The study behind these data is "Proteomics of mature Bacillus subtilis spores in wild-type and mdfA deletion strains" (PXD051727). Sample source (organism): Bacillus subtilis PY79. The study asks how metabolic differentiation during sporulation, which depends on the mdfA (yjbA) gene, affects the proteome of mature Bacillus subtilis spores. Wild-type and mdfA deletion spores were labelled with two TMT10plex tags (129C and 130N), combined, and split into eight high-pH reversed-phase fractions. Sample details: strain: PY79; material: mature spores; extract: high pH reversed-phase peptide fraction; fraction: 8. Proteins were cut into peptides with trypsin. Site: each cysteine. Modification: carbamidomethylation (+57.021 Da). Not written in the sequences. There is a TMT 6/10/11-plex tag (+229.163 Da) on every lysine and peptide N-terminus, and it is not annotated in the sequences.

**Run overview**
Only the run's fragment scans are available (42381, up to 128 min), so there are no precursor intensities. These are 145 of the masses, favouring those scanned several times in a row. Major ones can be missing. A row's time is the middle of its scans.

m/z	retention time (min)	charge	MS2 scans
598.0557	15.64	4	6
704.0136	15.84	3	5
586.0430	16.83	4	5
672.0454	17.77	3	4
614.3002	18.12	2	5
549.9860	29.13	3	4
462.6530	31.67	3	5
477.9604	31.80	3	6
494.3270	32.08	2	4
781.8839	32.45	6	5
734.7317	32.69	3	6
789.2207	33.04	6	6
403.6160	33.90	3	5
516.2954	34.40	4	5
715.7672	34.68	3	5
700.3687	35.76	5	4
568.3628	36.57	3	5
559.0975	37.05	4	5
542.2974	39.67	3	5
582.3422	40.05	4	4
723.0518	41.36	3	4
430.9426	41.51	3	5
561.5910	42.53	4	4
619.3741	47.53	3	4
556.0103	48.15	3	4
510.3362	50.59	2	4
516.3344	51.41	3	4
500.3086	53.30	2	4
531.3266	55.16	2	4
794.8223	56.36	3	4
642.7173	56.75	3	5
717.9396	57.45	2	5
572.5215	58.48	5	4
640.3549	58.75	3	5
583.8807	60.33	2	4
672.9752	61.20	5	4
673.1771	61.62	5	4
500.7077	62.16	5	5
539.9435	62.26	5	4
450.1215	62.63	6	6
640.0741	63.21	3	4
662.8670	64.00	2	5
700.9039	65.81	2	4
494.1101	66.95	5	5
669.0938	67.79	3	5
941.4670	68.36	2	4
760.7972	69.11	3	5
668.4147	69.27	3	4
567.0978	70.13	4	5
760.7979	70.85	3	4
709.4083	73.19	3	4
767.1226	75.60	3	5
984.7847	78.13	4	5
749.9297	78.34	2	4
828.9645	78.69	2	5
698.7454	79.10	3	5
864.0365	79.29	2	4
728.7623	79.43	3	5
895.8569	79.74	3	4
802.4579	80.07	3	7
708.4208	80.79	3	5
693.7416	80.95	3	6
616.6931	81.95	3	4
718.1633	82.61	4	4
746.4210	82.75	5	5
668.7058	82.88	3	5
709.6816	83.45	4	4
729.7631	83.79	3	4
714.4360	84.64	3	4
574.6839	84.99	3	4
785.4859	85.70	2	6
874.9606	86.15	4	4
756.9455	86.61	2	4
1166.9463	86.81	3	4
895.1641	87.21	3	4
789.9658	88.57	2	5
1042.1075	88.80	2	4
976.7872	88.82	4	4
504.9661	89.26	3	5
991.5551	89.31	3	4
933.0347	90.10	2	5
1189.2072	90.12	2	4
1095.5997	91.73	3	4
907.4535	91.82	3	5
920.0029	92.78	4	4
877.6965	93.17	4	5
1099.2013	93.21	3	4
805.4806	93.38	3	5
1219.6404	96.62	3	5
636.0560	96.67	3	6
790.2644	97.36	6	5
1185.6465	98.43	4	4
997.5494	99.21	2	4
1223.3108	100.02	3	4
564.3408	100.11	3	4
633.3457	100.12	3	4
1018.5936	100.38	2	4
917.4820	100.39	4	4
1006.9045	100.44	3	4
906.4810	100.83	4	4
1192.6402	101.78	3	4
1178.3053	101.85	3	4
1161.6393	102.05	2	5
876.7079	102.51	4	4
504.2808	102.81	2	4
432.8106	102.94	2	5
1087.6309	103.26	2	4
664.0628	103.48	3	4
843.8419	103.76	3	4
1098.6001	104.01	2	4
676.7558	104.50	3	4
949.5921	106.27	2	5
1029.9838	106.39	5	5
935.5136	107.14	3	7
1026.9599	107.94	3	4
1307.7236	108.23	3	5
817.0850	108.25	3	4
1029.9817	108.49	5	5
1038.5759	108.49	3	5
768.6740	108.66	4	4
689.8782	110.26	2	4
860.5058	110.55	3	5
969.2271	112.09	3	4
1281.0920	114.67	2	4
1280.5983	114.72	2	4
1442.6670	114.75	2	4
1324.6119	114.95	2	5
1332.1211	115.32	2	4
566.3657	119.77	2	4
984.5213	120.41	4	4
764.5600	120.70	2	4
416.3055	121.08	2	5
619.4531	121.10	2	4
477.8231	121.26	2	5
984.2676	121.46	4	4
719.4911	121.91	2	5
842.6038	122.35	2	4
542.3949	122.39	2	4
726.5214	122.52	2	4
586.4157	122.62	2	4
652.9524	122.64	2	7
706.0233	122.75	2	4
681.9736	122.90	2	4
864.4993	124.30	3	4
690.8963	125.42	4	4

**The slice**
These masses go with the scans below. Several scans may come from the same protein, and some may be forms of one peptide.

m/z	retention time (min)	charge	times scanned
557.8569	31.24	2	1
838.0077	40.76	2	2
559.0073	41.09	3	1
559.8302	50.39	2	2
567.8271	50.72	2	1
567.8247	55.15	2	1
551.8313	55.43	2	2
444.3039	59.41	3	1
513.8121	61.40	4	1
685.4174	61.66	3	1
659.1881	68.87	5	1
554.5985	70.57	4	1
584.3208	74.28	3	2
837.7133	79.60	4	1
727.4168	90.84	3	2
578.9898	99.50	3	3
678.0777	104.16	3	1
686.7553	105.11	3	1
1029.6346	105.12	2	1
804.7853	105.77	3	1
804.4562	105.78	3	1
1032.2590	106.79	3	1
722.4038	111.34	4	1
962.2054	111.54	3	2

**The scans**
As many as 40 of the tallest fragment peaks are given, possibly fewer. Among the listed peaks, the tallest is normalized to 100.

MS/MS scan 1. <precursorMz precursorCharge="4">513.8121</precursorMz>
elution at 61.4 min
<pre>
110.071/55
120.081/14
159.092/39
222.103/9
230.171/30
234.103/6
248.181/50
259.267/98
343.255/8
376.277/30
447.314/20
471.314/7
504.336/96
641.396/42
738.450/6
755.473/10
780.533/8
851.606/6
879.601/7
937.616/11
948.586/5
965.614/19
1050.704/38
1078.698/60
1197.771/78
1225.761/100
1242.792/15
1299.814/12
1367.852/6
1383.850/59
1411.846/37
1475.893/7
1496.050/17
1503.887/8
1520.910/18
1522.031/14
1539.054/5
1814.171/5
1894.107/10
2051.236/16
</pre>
Ion assignments: y1 +K = 376.277, y2 +A = 447.314, y3 +G = 504.336, y4 +H = 641.396, b1 +L = 343.255, b2 +Q = 471.314, b4 +QR = 755.473, b6 +PL = 965.614, b7 +L = 1078.698, b8 +F = 1225.761, b9 +W = 1411.846, b4-17 = 738.450, b6-17 = 948.586, a6 = 937.616, a7 = 1050.704, a8 = 1197.771, a9 = 1383.850, H immonium = 110.071, F immonium = 120.081, W immonium = 159.092, whole tag = 230.171
Ranking:
* LQQRPLLFWHGAK	99%
Source protein: Putative esterase YitV (yitV, P70948)

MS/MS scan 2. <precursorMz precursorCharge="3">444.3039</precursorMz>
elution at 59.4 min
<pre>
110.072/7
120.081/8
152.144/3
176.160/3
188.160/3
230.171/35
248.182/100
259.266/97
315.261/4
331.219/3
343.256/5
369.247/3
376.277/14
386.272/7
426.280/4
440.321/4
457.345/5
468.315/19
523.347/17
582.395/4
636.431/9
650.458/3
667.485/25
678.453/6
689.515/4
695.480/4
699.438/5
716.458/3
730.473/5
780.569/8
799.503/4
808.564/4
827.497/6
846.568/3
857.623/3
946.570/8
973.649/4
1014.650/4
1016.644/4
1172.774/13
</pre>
Ion assignments: y1 +K = 376.277, y2 +F = 523.347, y3 +I = 636.431, y5 +PI = 846.568, b1 +R = 386.272, b3 +VP = 582.395, b4 +I = 695.480, b5 +I = 808.564, b2-17 = 468.315, b4-17 = 678.453, a2 = 457.345, a4 = 667.485, a5 = 780.569, F immonium = 120.081, whole tag = 230.171
Ranking:
* RVPIIFK	99%
Source protein: Uncharacterized HTH-type transcriptional regulator YdeE (ydeE, P96662)

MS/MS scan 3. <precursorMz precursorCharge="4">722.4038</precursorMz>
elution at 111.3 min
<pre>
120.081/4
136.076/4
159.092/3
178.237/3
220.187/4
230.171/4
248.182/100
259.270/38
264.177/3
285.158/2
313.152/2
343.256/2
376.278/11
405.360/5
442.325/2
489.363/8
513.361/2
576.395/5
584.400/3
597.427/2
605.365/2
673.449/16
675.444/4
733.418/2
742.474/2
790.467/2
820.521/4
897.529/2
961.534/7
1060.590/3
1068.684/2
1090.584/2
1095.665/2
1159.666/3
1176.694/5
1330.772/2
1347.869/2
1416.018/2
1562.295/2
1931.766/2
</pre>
Ion assignments: y1 +K = 376.278, y2 +I = 489.363, y3 +W = 675.444, y4 +D = 790.467, b1 +I = 343.256, b3 +GL = 513.361, b4 +A = 584.400, b6 +GT = 742.474, b10 = 1090.584, Y immonium = 136.076, W immonium = 159.092, whole tag = 230.171
Ranking:
* IGLAGTSM[+15.9949]GGITTLGALTAYDWIK selected as M+2	90%
Source protein: Putative esterase YitV (yitV, P70948)

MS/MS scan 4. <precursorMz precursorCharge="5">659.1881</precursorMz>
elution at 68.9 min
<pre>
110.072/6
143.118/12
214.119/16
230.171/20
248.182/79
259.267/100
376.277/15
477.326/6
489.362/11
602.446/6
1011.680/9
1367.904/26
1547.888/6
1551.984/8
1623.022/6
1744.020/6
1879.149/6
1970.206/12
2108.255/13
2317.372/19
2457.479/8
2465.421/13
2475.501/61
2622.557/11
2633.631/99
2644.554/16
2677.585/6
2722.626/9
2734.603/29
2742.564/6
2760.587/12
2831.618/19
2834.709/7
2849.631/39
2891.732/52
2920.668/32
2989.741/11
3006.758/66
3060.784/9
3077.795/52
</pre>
Ion assignments: y1 +K = 376.277, y2 +L = 489.362, y3 +I = 602.446, b15 = 1970.206, whole tag = 230.171
Ranking:
* VNSISAGP[+15.9949]IRTLSAKGISDFNSILK	30%
* another sequence or form	70%
Source protein: Enoyl-[acyl-carrier-protein] reductase [NADH] FabI (fabI, P54616), if the peptide is right

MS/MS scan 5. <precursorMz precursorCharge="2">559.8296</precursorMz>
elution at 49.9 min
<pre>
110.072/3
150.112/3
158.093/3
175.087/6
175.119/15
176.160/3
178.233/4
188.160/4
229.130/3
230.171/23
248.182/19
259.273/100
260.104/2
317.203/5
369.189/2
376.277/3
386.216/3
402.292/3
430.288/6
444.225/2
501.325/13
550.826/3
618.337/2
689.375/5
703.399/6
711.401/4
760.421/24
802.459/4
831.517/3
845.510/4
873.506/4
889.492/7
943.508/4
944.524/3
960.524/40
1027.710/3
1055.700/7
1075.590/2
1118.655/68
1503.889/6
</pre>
Ion assignments: y1 +R = 175.119, y5 = 618.337, y6 +A = 689.375, y7 +I = 802.459, b1 +S = 317.203, b2 +I = 430.288, b3 +A = 501.325, b4 +W[+15.9949] = 703.399, b5 +G = 760.421, b6 +I = 873.506, y1-17 = 158.093, y2-17 = 229.130, a2 = 402.292, a6 = 845.510, p-18^2 = 550.826, p = 1118.655, internal IAW[+15.9949]G = 444.225, whole tag = 230.171
Ranking:
* SIAW[+15.9949]GIAR	90%
Source protein: Enoyl-[acyl-carrier-protein] reductase [NADH] FabI (fabI, P54616)

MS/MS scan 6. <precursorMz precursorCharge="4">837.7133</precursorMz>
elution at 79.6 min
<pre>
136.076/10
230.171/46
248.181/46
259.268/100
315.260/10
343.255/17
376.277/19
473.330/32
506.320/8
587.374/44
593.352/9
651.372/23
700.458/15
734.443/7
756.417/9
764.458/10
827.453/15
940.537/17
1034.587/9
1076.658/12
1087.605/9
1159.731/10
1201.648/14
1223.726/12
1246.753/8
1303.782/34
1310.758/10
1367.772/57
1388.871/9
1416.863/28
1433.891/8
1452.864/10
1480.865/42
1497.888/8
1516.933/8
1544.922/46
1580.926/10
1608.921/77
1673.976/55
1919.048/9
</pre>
Ion assignments: y1 +K = 376.277, y4 +GAM[+15.9949] = 651.372, y5 +I = 764.458, b5 = 1076.658, b6 +F = 1223.726, b7 +S = 1310.758, b8 +G = 1367.772, b9 +I = 1480.865, b10 +Q = 1608.921, y5-64 = 700.458, y8-64 = 1034.587, b6-64 = 1159.731, b7-64 = 1246.753, b8-64 = 1303.782, b9-64 = 1416.863, b10-64 = 1544.922, b14-18 = 1919.048, a9 = 1452.864, a10 = 1580.926, Y immonium = 136.076, whole tag = 230.171
Ranking:
* M[+15.9949]KQTIFSGIQPSGSVTLGNYIGAM[+15.9949]K	90%
Source protein: Tryptophan--tRNA ligase (trpS, P21656)
Likely interfering peptide: LYSYALFNPK, 2+, precursor 837.49. Ions: y2 = 473.330, b2 = 506.320, y3 = 587.374, b3 = 593.352, y4 = 734.443, b4 = 756.417, b5 = 827.453, b6 = 940.537, b7 = 1087.605, b8 = 1201.648

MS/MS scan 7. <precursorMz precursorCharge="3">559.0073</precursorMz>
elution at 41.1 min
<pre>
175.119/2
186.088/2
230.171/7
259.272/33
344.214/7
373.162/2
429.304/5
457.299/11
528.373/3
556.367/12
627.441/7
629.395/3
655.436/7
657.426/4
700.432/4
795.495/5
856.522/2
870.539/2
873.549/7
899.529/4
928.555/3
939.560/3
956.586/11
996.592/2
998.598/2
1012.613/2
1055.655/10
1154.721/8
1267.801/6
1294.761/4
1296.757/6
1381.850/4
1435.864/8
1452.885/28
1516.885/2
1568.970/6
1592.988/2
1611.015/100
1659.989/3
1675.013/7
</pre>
Ion assignments: y1 +R = 175.119, y6 = 873.549, b1 +N = 344.214, b2 +I = 457.299, b3 +V = 556.367, b4 +V = 655.436, y3-17 = 629.395, y4-17 = 700.432, y6-17 = 856.522, y7-64 = 956.586, y8-64 = 1055.655, y9-64 = 1154.721, y10-64 = 1267.801, b6-64 = 795.495, a2 = 429.304, a3 = 528.373, a4 = 627.441, p = 1675.013, whole tag = 230.171
Ranking:
* NIVVM[+15.9949]GVANKR	99%
Source protein: Enoyl-[acyl-carrier-protein] reductase [NADH] FabI (fabI, P54616)

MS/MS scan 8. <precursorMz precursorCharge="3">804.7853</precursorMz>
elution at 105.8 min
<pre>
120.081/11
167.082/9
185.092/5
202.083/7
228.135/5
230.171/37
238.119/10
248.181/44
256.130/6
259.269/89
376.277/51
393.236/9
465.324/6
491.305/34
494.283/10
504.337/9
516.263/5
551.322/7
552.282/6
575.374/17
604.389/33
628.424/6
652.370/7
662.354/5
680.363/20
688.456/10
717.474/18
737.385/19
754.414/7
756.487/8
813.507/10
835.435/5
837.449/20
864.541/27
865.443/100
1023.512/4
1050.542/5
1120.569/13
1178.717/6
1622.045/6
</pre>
Ion assignments: y1 +K = 376.277, y2 +D = 491.305, y3 +I = 604.389, y4 +L = 717.474, y5 +F = 864.541, b1 +Y = 393.236, b2 +T = 494.283, b3 +W = 680.363, b4 +G = 737.385, b5 +Q = 865.443, b8 +PSA = 1120.569, b3-18 = 662.354, a3 = 652.370, a5 = 837.449, internal PS-18 = 167.082, internal PS = 185.092, internal SN = 202.083, internal NI = 228.135, internal PSA-18 = 238.119, internal PSA = 256.130, F immonium = 120.081, whole tag = 230.171
Ranking:
* YTWGQPSALSNIFLIDK selected as M+1	99%
Source protein: Uncharacterized protein YpuF (ypuF, P17617)

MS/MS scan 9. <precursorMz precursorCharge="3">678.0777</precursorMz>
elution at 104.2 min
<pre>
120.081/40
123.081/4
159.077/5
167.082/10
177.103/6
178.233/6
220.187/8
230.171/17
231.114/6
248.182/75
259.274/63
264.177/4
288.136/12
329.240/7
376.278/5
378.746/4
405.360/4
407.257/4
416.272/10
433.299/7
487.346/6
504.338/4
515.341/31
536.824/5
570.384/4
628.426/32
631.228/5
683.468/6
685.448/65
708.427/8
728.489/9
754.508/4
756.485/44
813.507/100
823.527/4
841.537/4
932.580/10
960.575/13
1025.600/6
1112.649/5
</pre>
Ion assignments: y1 +K = 376.278, y2 +G = 433.299, y3 +A = 504.338, y5 +GF = 708.427, b3 +IIN = 570.384, b4 +I = 683.468, b5 +A = 754.508, b6 +S = 841.537, b9 +VN[+0.9840]G = 1112.649, y2-17 = 416.272, y8-17 = 960.575, b6-18 = 823.527, F immonium = 120.081, whole tag = 230.171
Ranking:
* IINIASVN[+0.9840]GLVGFAGK	80%
* another sequence or form	20%
Source protein: Uncharacterized oxidoreductase YxjF (yxjF, P42317), if the peptide is right

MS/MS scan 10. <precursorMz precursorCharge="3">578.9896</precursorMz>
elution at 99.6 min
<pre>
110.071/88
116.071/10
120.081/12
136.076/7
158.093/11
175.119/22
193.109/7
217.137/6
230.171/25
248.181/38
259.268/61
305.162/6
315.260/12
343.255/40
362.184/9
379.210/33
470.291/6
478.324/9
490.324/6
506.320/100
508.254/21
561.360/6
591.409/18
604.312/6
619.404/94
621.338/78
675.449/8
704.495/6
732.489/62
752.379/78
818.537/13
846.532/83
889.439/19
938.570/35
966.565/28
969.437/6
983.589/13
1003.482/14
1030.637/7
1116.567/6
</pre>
Ion assignments: y1 +R = 175.119, y3 +GF = 379.210, y4 +E = 508.254, y5 +L = 621.338, y6 +M = 752.379, y7 +H = 889.439, y8 +N = 1003.482, y9 +L = 1116.567, b1 +L = 343.255, b2 +Y = 506.320, b3 +I = 619.404, b4 +L = 732.489, b5 +N = 846.532, b6 +H = 983.589, y1-17 = 158.093, y2-17 = 305.162, y3-17 = 362.184, y5-17 = 604.312, b6-17 = 966.565, a1 = 315.260, a2 = 478.324, a3 = 591.409, a4 = 704.495, a5 = 818.537, H immonium = 110.071, F immonium = 120.081, Y immonium = 136.076, whole tag = 230.171
Ranking:
* LYILNHMLEGFR	99%
Source protein: Oligopeptidase PepF (pepF, O31605)

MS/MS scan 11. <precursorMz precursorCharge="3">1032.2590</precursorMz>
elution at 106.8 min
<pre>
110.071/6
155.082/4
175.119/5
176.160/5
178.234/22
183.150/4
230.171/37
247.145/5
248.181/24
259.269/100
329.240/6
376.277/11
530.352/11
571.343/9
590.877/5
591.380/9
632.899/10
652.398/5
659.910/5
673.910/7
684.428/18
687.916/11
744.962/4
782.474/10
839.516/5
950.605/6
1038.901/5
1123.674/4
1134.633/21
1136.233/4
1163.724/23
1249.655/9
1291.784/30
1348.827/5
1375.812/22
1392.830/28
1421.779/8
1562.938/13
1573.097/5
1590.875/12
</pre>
Ion assignments: y1 +R = 175.119, y10 = 1134.633, y11 +D = 1249.655, b1 +V = 329.240, b4 +KYT = 950.605, b6 +VN = 1163.724, b7 +Q = 1291.784, b8 +T = 1392.830, b10 +IG = 1562.938, b8-17 = 1375.812, b8-18^2 = 687.916, whole tag = 230.171
Ranking:
* VKYTVNQTIGLAVDSVNIYVQGVR	90%
Source protein: Uncharacterized protein YloU (yloU, O34318)

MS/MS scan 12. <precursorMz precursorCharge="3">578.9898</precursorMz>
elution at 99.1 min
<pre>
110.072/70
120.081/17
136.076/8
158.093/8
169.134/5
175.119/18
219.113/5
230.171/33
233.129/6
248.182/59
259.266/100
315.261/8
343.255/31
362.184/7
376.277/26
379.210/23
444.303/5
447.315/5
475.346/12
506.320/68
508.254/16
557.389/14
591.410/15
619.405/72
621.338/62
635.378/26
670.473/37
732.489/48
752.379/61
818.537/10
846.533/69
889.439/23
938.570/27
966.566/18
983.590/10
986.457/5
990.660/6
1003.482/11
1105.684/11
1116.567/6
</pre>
The same precursor as scan 10. The peaks in common include that scan's y1, y3, y4, y5, y6, y7, y8 and y9.
Ion assignments: y1 +R = 175.119, y3 +GF = 379.210, y4 +E = 508.254, y5 +L = 621.338, y6 +M = 752.379, y7 +H = 889.439, y8 +N = 1003.482, y9 +L = 1116.567, b1 +L = 343.255, b2 +Y = 506.320, b3 +I = 619.405, b4 +L = 732.489, b5 +N = 846.533, b6 +H = 983.590, y1-17 = 158.093, y3-17 = 362.184, y8-17 = 986.457, b6-17 = 966.566, a1 = 315.261, a3 = 591.410, a5 = 818.537, H immonium = 110.072, F immonium = 120.081, Y immonium = 136.076, whole tag = 230.171
Ranking:
* LYILNHMLEGFR	99%
Source protein: Oligopeptidase PepF (pepF, O31605)

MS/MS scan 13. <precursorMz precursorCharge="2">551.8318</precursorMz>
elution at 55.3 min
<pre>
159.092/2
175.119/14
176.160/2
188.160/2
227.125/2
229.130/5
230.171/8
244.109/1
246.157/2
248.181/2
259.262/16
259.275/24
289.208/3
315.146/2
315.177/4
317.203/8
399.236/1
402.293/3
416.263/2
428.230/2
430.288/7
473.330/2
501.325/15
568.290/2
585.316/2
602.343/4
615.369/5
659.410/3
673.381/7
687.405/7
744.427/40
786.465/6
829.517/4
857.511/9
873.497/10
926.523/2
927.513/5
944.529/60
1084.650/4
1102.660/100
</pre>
Against scan 5, this peptide measures about 16.00 Da lighter. Shared peaks include that scan's b1, b2, b3 and y1. Moved by the same mass: that scan's b4 to 687.405, b5 to 744.427, b6 to 857.511, y5 to 602.343, y6 to 673.381.
Ion assignments: y1 +R = 175.119, y2 +A = 246.157, y4 +GI = 416.263, y5 +W = 602.343, y6 +A = 673.381, y7 +I = 786.465, b1 +S = 317.203, b2 +I = 430.288, b3 +A = 501.325, b4 +W = 687.405, b5 +G = 744.427, b6 +I = 857.511, y2-17 = 229.130, y4-17 = 399.236, y5-17 = 585.316, a1 = 289.208, a2 = 402.293, a3 = 473.330, a4 = 659.410, a6 = 829.517, p = 1102.660, internal AWG = 315.146, internal IAWG = 428.230, W immonium = 159.092, whole tag = 230.171
Ranking:
* SIAWGIAR	99%
Source protein: Enoyl-[acyl-carrier-protein] reductase [NADH] FabI (fabI, P54616)

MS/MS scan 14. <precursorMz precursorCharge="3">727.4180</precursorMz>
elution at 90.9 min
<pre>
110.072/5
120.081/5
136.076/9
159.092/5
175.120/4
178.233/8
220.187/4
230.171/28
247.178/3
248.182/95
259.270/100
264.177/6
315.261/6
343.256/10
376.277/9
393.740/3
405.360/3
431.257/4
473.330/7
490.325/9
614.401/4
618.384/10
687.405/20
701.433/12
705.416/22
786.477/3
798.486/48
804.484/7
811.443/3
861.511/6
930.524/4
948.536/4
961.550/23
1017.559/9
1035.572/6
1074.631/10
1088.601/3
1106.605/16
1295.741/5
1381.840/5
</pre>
Ion assignments: y1 +R = 175.120, y6 = 614.401, y7 +S = 701.433, y8 +P = 798.486, y9 +Y = 961.550, y10 +I = 1074.631, b1 +L = 343.256, b2 +F = 490.325, b3 +Q = 618.384, b4 +S = 705.416, b5 +V = 804.484, b6 +G = 861.511, b7 +S = 948.536, b8 +S = 1035.572, b9 +A = 1106.605, b4-18 = 687.405, b5-18 = 786.477, b7-18 = 930.524, b8-18 = 1017.559, b9-18 = 1088.601, a1 = 315.261, F immonium = 120.081, Y immonium = 136.076, whole tag = 230.171
Ranking:
* LFQSVGSSAIYPSGVGLIR	90%
Source protein: Uncharacterized MFS-type transporter YwoD (ywoD, P94574)

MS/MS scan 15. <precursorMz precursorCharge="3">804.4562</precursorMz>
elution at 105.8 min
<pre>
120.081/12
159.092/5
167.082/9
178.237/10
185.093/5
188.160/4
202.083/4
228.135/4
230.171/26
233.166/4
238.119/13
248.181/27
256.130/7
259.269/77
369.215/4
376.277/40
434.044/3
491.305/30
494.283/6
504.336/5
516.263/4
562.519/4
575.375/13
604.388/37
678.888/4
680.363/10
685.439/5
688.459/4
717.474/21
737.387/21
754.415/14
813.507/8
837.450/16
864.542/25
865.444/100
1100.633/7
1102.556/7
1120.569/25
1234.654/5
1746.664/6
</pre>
Ion assignments: y1 +K = 376.277, y2 +D = 491.305, y3 +I = 604.388, y4 +L = 717.474, y5 +F = 864.542, b2 +YT = 494.283, b3 +W = 680.363, b4 +G = 737.387, b5 +Q = 865.444, b8 +PSA = 1120.569, b8-18 = 1102.556, a5 = 837.450, internal PS-18 = 167.082, internal PS = 185.093, internal SN = 202.083, internal NI = 228.135, internal PSA-18 = 238.119, internal PSA = 256.130, internal PSAL = 369.215, F immonium = 120.081, W immonium = 159.092, whole tag = 230.171
Ranking:
* YTWGQPSALSNIFLIDK	90%
Source protein: Uncharacterized protein YpuF (ypuF, P17617)

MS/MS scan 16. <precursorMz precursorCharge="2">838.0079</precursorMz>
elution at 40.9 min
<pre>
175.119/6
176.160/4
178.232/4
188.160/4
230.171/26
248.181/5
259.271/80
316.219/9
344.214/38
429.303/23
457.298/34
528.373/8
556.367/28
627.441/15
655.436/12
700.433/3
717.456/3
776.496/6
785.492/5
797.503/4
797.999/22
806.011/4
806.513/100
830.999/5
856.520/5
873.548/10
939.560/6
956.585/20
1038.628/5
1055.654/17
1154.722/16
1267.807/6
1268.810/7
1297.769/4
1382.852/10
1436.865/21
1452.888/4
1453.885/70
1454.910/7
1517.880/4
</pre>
The same neutral mass as scan 7, at another charge and at about the same time. Recurring here: that scan's b1, b2, b3, b4, y1 and y6.
Ion assignments: y1 +R = 175.119, y4 +ANK = 717.456, y6 +GV = 873.548, b1 +N = 344.214, b2 +I = 457.298, b3 +V = 556.367, b4 +V = 655.436, y4-17 = 700.433, y6-17 = 856.520, y7-64 = 956.585, y8-64 = 1055.654, y9-64 = 1154.722, y10-64 = 1267.807, a1 = 316.219, a2 = 429.303, a3 = 528.373, a4 = 627.441, p-64^2 = 806.011, whole tag = 230.171, y10-64 13C = 1268.810
Ranking:
* NIVVM[+15.9949]GVANKR	99%
Source protein: Enoyl-[acyl-carrier-protein] reductase [NADH] FabI (fabI, P54616)

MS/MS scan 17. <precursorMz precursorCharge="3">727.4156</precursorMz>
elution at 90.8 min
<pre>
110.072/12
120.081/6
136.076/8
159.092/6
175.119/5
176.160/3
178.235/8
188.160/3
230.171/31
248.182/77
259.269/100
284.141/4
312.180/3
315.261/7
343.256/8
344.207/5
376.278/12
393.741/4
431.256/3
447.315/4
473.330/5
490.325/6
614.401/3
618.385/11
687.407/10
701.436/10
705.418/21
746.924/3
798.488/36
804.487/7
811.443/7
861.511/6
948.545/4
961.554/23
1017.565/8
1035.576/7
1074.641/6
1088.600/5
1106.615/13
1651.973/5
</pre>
The same precursor as scan 14 and at about the same time. Recurring here: scan 14's b8, b9, y1, y6, y7, y8, y9 and y10.
Ion assignments: y1 +R = 175.119, y6 = 614.401, y7 +S = 701.436, y8 +P = 798.488, y9 +Y = 961.554, y10 +I = 1074.641, b1 +L = 343.256, b2 +F = 490.325, b3 +Q = 618.385, b4 +S = 705.418, b5 +V = 804.487, b6 +G = 861.511, b7 +S = 948.545, b8 +S = 1035.576, b9 +A = 1106.615, b4-18 = 687.407, b8-18 = 1017.565, b9-18 = 1088.600, a1 = 315.261, F immonium = 120.081, Y immonium = 136.076, whole tag = 230.171
Ranking:
* LFQSVGSSAIYPSGVGLIR	99%
Source protein: Uncharacterized MFS-type transporter YwoD (ywoD, P94574)

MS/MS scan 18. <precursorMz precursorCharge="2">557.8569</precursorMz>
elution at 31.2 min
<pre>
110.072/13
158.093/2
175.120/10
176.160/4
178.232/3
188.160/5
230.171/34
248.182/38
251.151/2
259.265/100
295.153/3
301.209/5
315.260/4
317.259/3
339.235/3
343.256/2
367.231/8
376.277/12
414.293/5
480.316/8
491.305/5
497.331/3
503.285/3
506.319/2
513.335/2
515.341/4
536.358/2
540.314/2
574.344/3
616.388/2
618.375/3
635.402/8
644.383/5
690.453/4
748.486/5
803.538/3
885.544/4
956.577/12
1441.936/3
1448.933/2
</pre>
Ion assignments: y1 +R = 175.120, y5 = 635.402, y6 +L = 748.486, b1 +H = 367.231, b2 +L = 480.316, b4 +PL = 690.453, b5 +L = 803.538, y1-17 = 158.093, y2-17 = 295.153, y5-17 = 618.375, a1 = 339.235, H immonium = 110.072, whole tag = 230.171
Ranking:
* HLPLLHR	85%
* another sequence or form	15%
Source protein: Oligopeptidase PepF (pepF, O31605)

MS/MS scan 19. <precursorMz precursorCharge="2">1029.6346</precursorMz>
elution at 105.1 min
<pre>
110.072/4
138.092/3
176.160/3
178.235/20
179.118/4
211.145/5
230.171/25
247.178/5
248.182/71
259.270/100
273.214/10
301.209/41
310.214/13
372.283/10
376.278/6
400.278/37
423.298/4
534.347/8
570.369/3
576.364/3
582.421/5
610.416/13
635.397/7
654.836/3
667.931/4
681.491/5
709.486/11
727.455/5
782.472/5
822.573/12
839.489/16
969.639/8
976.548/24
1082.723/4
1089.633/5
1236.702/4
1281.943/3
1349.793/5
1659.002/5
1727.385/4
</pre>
Ion assignments: y1 +K = 376.278, y3 +SA = 534.347, y4 +T = 635.397, y5 +F = 782.472, y6 +G = 839.489, y7 +H = 976.548, y8 +I = 1089.633, y9 +F = 1236.702, y10 +I = 1349.793, y13 +PLV = 1659.002, b1 +A = 301.209, b2 +V = 400.278, b4 +PL = 610.416, b5 +V = 709.486, b6 +I = 822.573, b7 +F = 969.639, b8 +I = 1082.723, a1 = 273.214, a2 = 372.283, a4 = 582.421, a5 = 681.491, internal PL = 211.145, internal VPL = 310.214, internal PLVI = 423.298, internal PLVIF = 570.369, H immonium = 110.072, whole tag = 230.171
Ranking:
* AVPLVIFIHGFTSAK	90%
Source protein: Putative esterase YitV (yitV, P70948)

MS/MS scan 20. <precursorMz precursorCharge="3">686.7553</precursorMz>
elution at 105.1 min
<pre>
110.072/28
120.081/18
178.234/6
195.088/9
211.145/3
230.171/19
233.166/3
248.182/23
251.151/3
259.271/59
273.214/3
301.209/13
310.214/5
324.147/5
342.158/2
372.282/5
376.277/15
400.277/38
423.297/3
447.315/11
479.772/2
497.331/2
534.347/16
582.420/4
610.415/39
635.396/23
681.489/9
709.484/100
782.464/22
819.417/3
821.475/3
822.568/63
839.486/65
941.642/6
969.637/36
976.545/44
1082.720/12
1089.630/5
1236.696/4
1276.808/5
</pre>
The same neutral mass as scan 19, in a different charge state and at about the same time. Recurring here: that scan's y1, y3, y4, y5, y6, y7, y8 and y9.
Ion assignments: y1 +K = 376.277, y2 +A = 447.315, y3 +S = 534.347, y4 +T = 635.396, y5 +F = 782.464, y6 +G = 839.486, y7 +H = 976.545, y8 +I = 1089.630, y9 +F = 1236.696, b1 +A = 301.209, b2 +V = 400.277, b3 +P = 497.331, b4 +L = 610.415, b5 +V = 709.484, b6 +I = 822.568, b7 +F = 969.637, b8 +I = 1082.720, b10 +HG = 1276.808, y6-18 = 821.475, y7-18^2 = 479.772, a1 = 273.214, a2 = 372.282, a4 = 582.420, a5 = 681.489, a7 = 941.642, internal HG = 195.088, internal PL = 211.145, internal IH = 251.151, internal VPL = 310.214, internal HGF = 342.158, internal PLVI = 423.297, H immonium = 110.072, F immonium = 120.081, whole tag = 230.171
Ranking:
* AVPLVIFIHGFTSAK	99%
Source protein: Putative esterase YitV (yitV, P70948)

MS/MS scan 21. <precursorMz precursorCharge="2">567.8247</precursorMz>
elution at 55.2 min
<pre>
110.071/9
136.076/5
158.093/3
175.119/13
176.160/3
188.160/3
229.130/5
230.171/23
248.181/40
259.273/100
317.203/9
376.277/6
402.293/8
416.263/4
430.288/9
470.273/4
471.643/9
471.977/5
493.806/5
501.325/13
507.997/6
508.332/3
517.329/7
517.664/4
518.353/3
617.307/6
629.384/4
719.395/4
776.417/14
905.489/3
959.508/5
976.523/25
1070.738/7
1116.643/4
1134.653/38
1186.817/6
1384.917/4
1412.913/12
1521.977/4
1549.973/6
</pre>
Compared with scan 13, this peptide measures about 31.99 Da heavier. Shared peaks include that scan's b1, b2, b3, y1 and y4. Shifted by that mass: scan 13's b4 to 719.395, b5 to 776.417.
Ion assignments: y1 +R = 175.119, y4 +GIA = 416.263, b1 +S = 317.203, b2 +I = 430.288, b3 +A = 501.325, b4 +W[+31.9898] = 719.395, b5 +G = 776.417, y1-17 = 158.093, y2-17 = 229.130, y5-17 = 617.307, a2 = 402.293, p = 1134.653, whole tag = 230.171
Ranking:
* SIAW[+31.9898]GIAR	90%
Source protein: Enoyl-[acyl-carrier-protein] reductase [NADH] FabI (fabI, P54616)

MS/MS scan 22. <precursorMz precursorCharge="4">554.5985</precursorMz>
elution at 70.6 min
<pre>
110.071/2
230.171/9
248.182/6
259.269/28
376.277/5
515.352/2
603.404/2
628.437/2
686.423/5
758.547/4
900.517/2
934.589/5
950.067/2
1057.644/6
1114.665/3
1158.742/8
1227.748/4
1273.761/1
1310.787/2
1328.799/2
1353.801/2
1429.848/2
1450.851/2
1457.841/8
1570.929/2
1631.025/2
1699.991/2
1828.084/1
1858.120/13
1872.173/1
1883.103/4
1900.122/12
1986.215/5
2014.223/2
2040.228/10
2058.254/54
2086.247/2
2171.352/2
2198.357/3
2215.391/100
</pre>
Ion assignments: y1 +K = 376.277, y4 +ILR = 758.547, y8 = 1158.742, y9 +D = 1273.761, y10 +K = 1631.025, y12 +QI = 1872.173, b5 = 1057.644, b6 +G = 1114.665, b7 +L = 1227.748, b8 +T = 1328.799, b9 +E = 1457.841, b10 +I = 1570.929, y2-17 = 515.352, y3-17 = 628.437, b8-18 = 1310.787, a9 = 1429.848, p = 2215.391, whole tag = 230.171
Ranking:
* NQIKDGLTEILRK	99%
Source protein: Uncharacterized protein YloU (yloU, O34318)

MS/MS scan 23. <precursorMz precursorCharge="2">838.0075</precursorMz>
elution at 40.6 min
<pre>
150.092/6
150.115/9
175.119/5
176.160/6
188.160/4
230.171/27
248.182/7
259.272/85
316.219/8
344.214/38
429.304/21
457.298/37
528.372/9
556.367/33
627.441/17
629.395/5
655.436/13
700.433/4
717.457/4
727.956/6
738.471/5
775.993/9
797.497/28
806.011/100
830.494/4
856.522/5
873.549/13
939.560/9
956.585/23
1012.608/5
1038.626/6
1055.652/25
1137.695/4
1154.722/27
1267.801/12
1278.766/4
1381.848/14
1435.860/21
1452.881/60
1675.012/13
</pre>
Same neutral mass as scan 7, in a different charge state and at about the same time. Recurring here: that scan's b1, b2, b3, b4, y1 and y6.
Ion assignments: y1 +R = 175.119, y4 +ANK = 717.457, y6 +GV = 873.549, b1 +N = 344.214, b2 +I = 457.298, b3 +V = 556.367, b4 +V = 655.436, y3-17 = 629.395, y4-17 = 700.433, y6-17 = 856.522, y7-64 = 956.585, y8-64 = 1055.652, y9-64 = 1154.722, y10-64 = 1267.801, b5-64 = 738.471, a1 = 316.219, a2 = 429.304, a3 = 528.372, a4 = 627.441, p-64^2 = 806.011, p = 1675.012, whole tag = 230.171
Ranking:
* NIVVM[+15.9949]GVANKR	99%
Source protein: Enoyl-[acyl-carrier-protein] reductase [NADH] FabI (fabI, P54616)

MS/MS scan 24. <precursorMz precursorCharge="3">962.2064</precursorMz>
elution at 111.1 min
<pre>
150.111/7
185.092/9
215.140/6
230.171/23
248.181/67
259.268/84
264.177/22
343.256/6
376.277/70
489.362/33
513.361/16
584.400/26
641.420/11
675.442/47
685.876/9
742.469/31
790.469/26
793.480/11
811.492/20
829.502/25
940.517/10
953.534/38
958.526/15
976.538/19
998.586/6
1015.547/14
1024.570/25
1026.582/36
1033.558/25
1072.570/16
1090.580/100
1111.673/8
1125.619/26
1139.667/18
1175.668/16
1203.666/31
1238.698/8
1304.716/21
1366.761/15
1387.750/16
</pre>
Ion assignments: y1 +K = 376.277, y2 +I = 489.362, y3 +W = 675.442, y4 +D = 790.469, y5 +Y = 953.534, y6 +A = 1024.570, y7 +T = 1125.619, y8 +L = 1238.698, y10 +GA = 1366.761, b1 +I = 343.256, b3 +GL = 513.361, b4 +A = 584.400, b5 +G = 641.420, b6 +T = 742.469, b7 +S = 829.502, b8 +M[+15.9949] = 976.538, b9 +G = 1033.558, b10 +G = 1090.580, b11 +I = 1203.666, b12 +T = 1304.716, b7-18 = 811.492, b8-18 = 958.526, b9-18 = 1015.547, b10-64 = 1026.582, b10-18 = 1072.570, b11-64 = 1139.667, b13-18 = 1387.750, a11 = 1175.668, internal IT = 215.140, whole tag = 230.171
Ranking:
* IGLAGTSM[+15.9949]GGITTLGALTAYDWIK	90%
Source protein: Putative esterase YitV (yitV, P70948)

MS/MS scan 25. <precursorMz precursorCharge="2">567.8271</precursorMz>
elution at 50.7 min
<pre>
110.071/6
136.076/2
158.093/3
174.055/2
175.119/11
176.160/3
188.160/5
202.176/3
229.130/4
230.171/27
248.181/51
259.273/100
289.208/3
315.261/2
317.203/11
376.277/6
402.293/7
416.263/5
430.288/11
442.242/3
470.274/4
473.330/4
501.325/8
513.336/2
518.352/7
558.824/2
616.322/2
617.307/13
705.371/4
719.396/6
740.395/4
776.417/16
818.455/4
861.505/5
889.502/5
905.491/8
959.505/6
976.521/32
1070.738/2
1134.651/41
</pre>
The same precursor as scan 21, but 4 min earlier. The peaks in common include that scan's b1, b2, b3, b4, b5, y1 and y4.
Ion assignments: y1 +R = 175.119, y4 +GIA = 416.263, y6 +AW[+31.9898] = 705.371, y7 +I = 818.455, b1 +S = 317.203, b2 +I = 430.288, b3 +A = 501.325, b4 +W[+31.9898] = 719.396, b5 +G = 776.417, b6 +I = 889.502, y1-17 = 158.093, y2-17 = 229.130, y5-17 = 617.307, a1 = 289.208, a2 = 402.293, a3 = 473.330, a6 = 861.505, p-18^2 = 558.824, p = 1134.651, whole tag = 230.171
Ranking:
* SIAW[+31.9898]GIAR	90%
Source protein: Enoyl-[acyl-carrier-protein] reductase [NADH] FabI (fabI, P54616)

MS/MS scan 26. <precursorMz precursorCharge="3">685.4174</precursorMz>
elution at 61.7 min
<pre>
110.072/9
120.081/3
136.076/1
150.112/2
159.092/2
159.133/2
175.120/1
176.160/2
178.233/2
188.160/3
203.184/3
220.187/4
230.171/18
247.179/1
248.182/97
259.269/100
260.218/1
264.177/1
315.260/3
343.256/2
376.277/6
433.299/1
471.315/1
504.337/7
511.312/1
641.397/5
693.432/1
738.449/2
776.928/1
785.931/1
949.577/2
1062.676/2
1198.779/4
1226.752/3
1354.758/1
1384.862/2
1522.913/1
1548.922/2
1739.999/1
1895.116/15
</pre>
Ion assignments: y1 +K = 376.277, y3 +GA = 504.337, y4 +H = 641.397, b1 +L = 343.256, b2 +Q = 471.315, b10 = 1548.922, b4-17 = 738.449, a1 = 315.260, H immonium = 110.072, F immonium = 120.081, W immonium = 159.092, whole tag = 230.171
Ranking:
* LQQRPLLFWHGAK selected as M+2	80%
* another sequence or form	20%
Source protein: Putative esterase YitV (yitV, P70948), if the peptide is right

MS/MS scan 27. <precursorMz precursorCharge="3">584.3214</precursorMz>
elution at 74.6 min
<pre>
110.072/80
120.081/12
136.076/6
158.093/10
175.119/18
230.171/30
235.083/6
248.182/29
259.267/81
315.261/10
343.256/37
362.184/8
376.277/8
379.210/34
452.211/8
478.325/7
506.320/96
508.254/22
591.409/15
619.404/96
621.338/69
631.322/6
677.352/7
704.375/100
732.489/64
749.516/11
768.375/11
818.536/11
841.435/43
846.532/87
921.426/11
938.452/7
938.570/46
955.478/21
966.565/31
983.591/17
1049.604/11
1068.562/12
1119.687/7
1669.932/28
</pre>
Against scan 12, this peptide measures about 15.99 Da heavier. Shared peaks include scan 12's b3, b4, b5, b6, y1, y3, y4 and y5. Shifted by that mass: scan 12's y6 to 768.375.
Ion assignments: y1 +R = 175.119, y3 +GF = 379.210, y4 +E = 508.254, y5 +L = 621.338, y6 +M[+15.9949] = 768.375, b1 +L = 343.256, b2 +Y = 506.320, b3 +I = 619.404, b4 +L = 732.489, b5 +N = 846.532, b6 +H = 983.591, y1-17 = 158.093, y3-17 = 362.184, y6-64 = 704.375, y7-64 = 841.435, y8-64 = 955.478, y9-64 = 1068.562, b6-17 = 966.565, a1 = 315.261, a2 = 478.325, a3 = 591.409, a5 = 818.536, H immonium = 110.072, F immonium = 120.081, Y immonium = 136.076, whole tag = 230.171
Ranking:
* LYILNHM[+15.9949]LEGFR	99%
Source protein: Oligopeptidase PepF (pepF, O31605)

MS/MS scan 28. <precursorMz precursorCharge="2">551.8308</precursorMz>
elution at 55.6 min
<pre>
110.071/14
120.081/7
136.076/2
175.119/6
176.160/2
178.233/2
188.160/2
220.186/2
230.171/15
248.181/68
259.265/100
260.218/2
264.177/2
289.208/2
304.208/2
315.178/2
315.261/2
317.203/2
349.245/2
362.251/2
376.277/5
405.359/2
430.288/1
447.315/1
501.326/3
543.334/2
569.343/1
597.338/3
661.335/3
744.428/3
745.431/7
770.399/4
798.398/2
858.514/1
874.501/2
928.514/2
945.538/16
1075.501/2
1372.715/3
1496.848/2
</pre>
The same precursor as scan 13 and at about the same time. The peaks in common include scan 13's b1, b2, b3, b5 and y1.
Ion assignments: y1 +R = 175.119, b1 +S = 317.203, b2 +I = 430.288, b3 +A = 501.326, b5 +WG = 744.428, a1 = 289.208, whole tag = 230.171
Ranking:
* SIAWGIAR	90%
Source protein: Enoyl-[acyl-carrier-protein] reductase [NADH] FabI (fabI, P54616)

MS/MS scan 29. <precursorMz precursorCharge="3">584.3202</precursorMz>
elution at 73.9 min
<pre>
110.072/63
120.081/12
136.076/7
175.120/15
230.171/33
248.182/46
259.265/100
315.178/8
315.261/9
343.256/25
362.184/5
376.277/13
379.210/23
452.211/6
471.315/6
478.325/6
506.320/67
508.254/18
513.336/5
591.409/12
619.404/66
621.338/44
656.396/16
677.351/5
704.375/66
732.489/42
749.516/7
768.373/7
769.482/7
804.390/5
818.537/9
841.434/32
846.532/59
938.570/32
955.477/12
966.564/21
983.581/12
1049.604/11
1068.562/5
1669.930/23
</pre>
The same precursor as scan 27. Recurring here: scan 27's b3, b4, b5, y1, y3, y4, y5 and y6.
Ion assignments: y1 +R = 175.120, y3 +GF = 379.210, y4 +E = 508.254, y5 +L = 621.338, y6 +M[+15.9949] = 768.373, b1 +L = 343.256, b2 +Y = 506.320, b3 +I = 619.404, b4 +L = 732.489, b5 +N = 846.532, y3-17 = 362.184, y6-64 = 704.375, y7-64 = 841.434, y8-64 = 955.477, y9-64 = 1068.562, b6-17 = 966.564, a1 = 315.261, a2 = 478.325, a3 = 591.409, a5 = 818.537, H immonium = 110.072, F immonium = 120.081, Y immonium = 136.076, whole tag = 230.171
Ranking:
* LYILNHM[+15.9949]LEGFR	99%
Source protein: Oligopeptidase PepF (pepF, O31605)

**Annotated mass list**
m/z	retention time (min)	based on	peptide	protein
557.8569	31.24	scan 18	HLPLLHR	pepF
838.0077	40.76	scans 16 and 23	NIVVM[+15.9949]GVANKR	fabI
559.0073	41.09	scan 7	NIVVM[+15.9949]GVANKR	fabI
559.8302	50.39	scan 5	SIAW[+15.9949]GIAR	fabI
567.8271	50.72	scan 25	SIAW[+31.9898]GIAR	fabI
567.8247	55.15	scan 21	SIAW[+31.9898]GIAR	fabI
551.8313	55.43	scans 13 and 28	SIAWGIAR	fabI
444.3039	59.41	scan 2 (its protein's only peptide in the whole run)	RVPIIFK	ydeE (rests on one peptide)
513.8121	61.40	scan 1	LQQRPLLFWHGAK	yitV
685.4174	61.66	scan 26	LQQRPLLFWHGAK selected as M+2 (uncertain)	yitV, if the peptide is right
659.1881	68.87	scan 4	VNSISAGP[+15.9949]IRTLSAKGISDFNSILK (only a guess)	fabI, if the peptide is right
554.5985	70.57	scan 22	NQIKDGLTEILRK	yloU
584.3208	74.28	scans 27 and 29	LYILNHM[+15.9949]LEGFR	pepF
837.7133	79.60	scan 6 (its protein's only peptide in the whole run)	M[+15.9949]KQTIFSGIQPSGSVTLGNYIGAM[+15.9949]K	trpS (rests on one peptide)
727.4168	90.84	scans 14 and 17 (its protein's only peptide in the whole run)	LFQSVGSSAIYPSGVGLIR	ywoD (rests on one peptide)
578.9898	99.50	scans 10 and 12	LYILNHMLEGFR	pepF
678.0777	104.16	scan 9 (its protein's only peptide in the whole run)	IINIASVN[+0.9840]GLVGFAGK (uncertain)	yxjF, if the peptide is right (rests on one peptide)
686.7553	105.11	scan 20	AVPLVIFIHGFTSAK	yitV
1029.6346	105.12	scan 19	AVPLVIFIHGFTSAK	yitV
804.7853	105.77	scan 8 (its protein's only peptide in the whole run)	YTWGQPSALSNIFLIDK selected as M+1	ypuF (rests on one peptide)
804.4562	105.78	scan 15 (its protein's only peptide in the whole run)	YTWGQPSALSNIFLIDK	ypuF (rests on one peptide)
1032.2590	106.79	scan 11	VKYTVNQTIGLAVDSVNIYVQGVR	yloU
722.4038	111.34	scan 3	IGLAGTSM[+15.9949]GGITTLGALTAYDWIK selected as M+2	yitV
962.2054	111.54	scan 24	IGLAGTSM[+15.9949]GGITTLGALTAYDWIK	yitV

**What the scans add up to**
- Scans 1, 3, 19, 20 and 24: 3 peptides of Putative esterase YitV (yitV, P70948). These scans cover residues 26-40, 110-133 and 188-200 of its 255 residues. Scan 26 may belong here too.
- Scans 5, 7, 13, 16, 21, 23, 25 and 28: 2 peptides of Enoyl-[acyl-carrier-protein] reductase [NADH] FabI (fabI, P54616). These scans cover residues 9-27 of its 258 residues. Scan 4 may belong here too.
- Scans 10, 12, 18, 27 and 29: 2 peptides of Oligopeptidase PepF (pepF, O31605). These scans cover residues 346-352 and 509-520 of its 670 residues.
- Scans 11 and 22: 2 peptides of Uncharacterized protein YloU (yloU, O34318). These scans cover residues 40-52 and 93-116 of its 120 residues.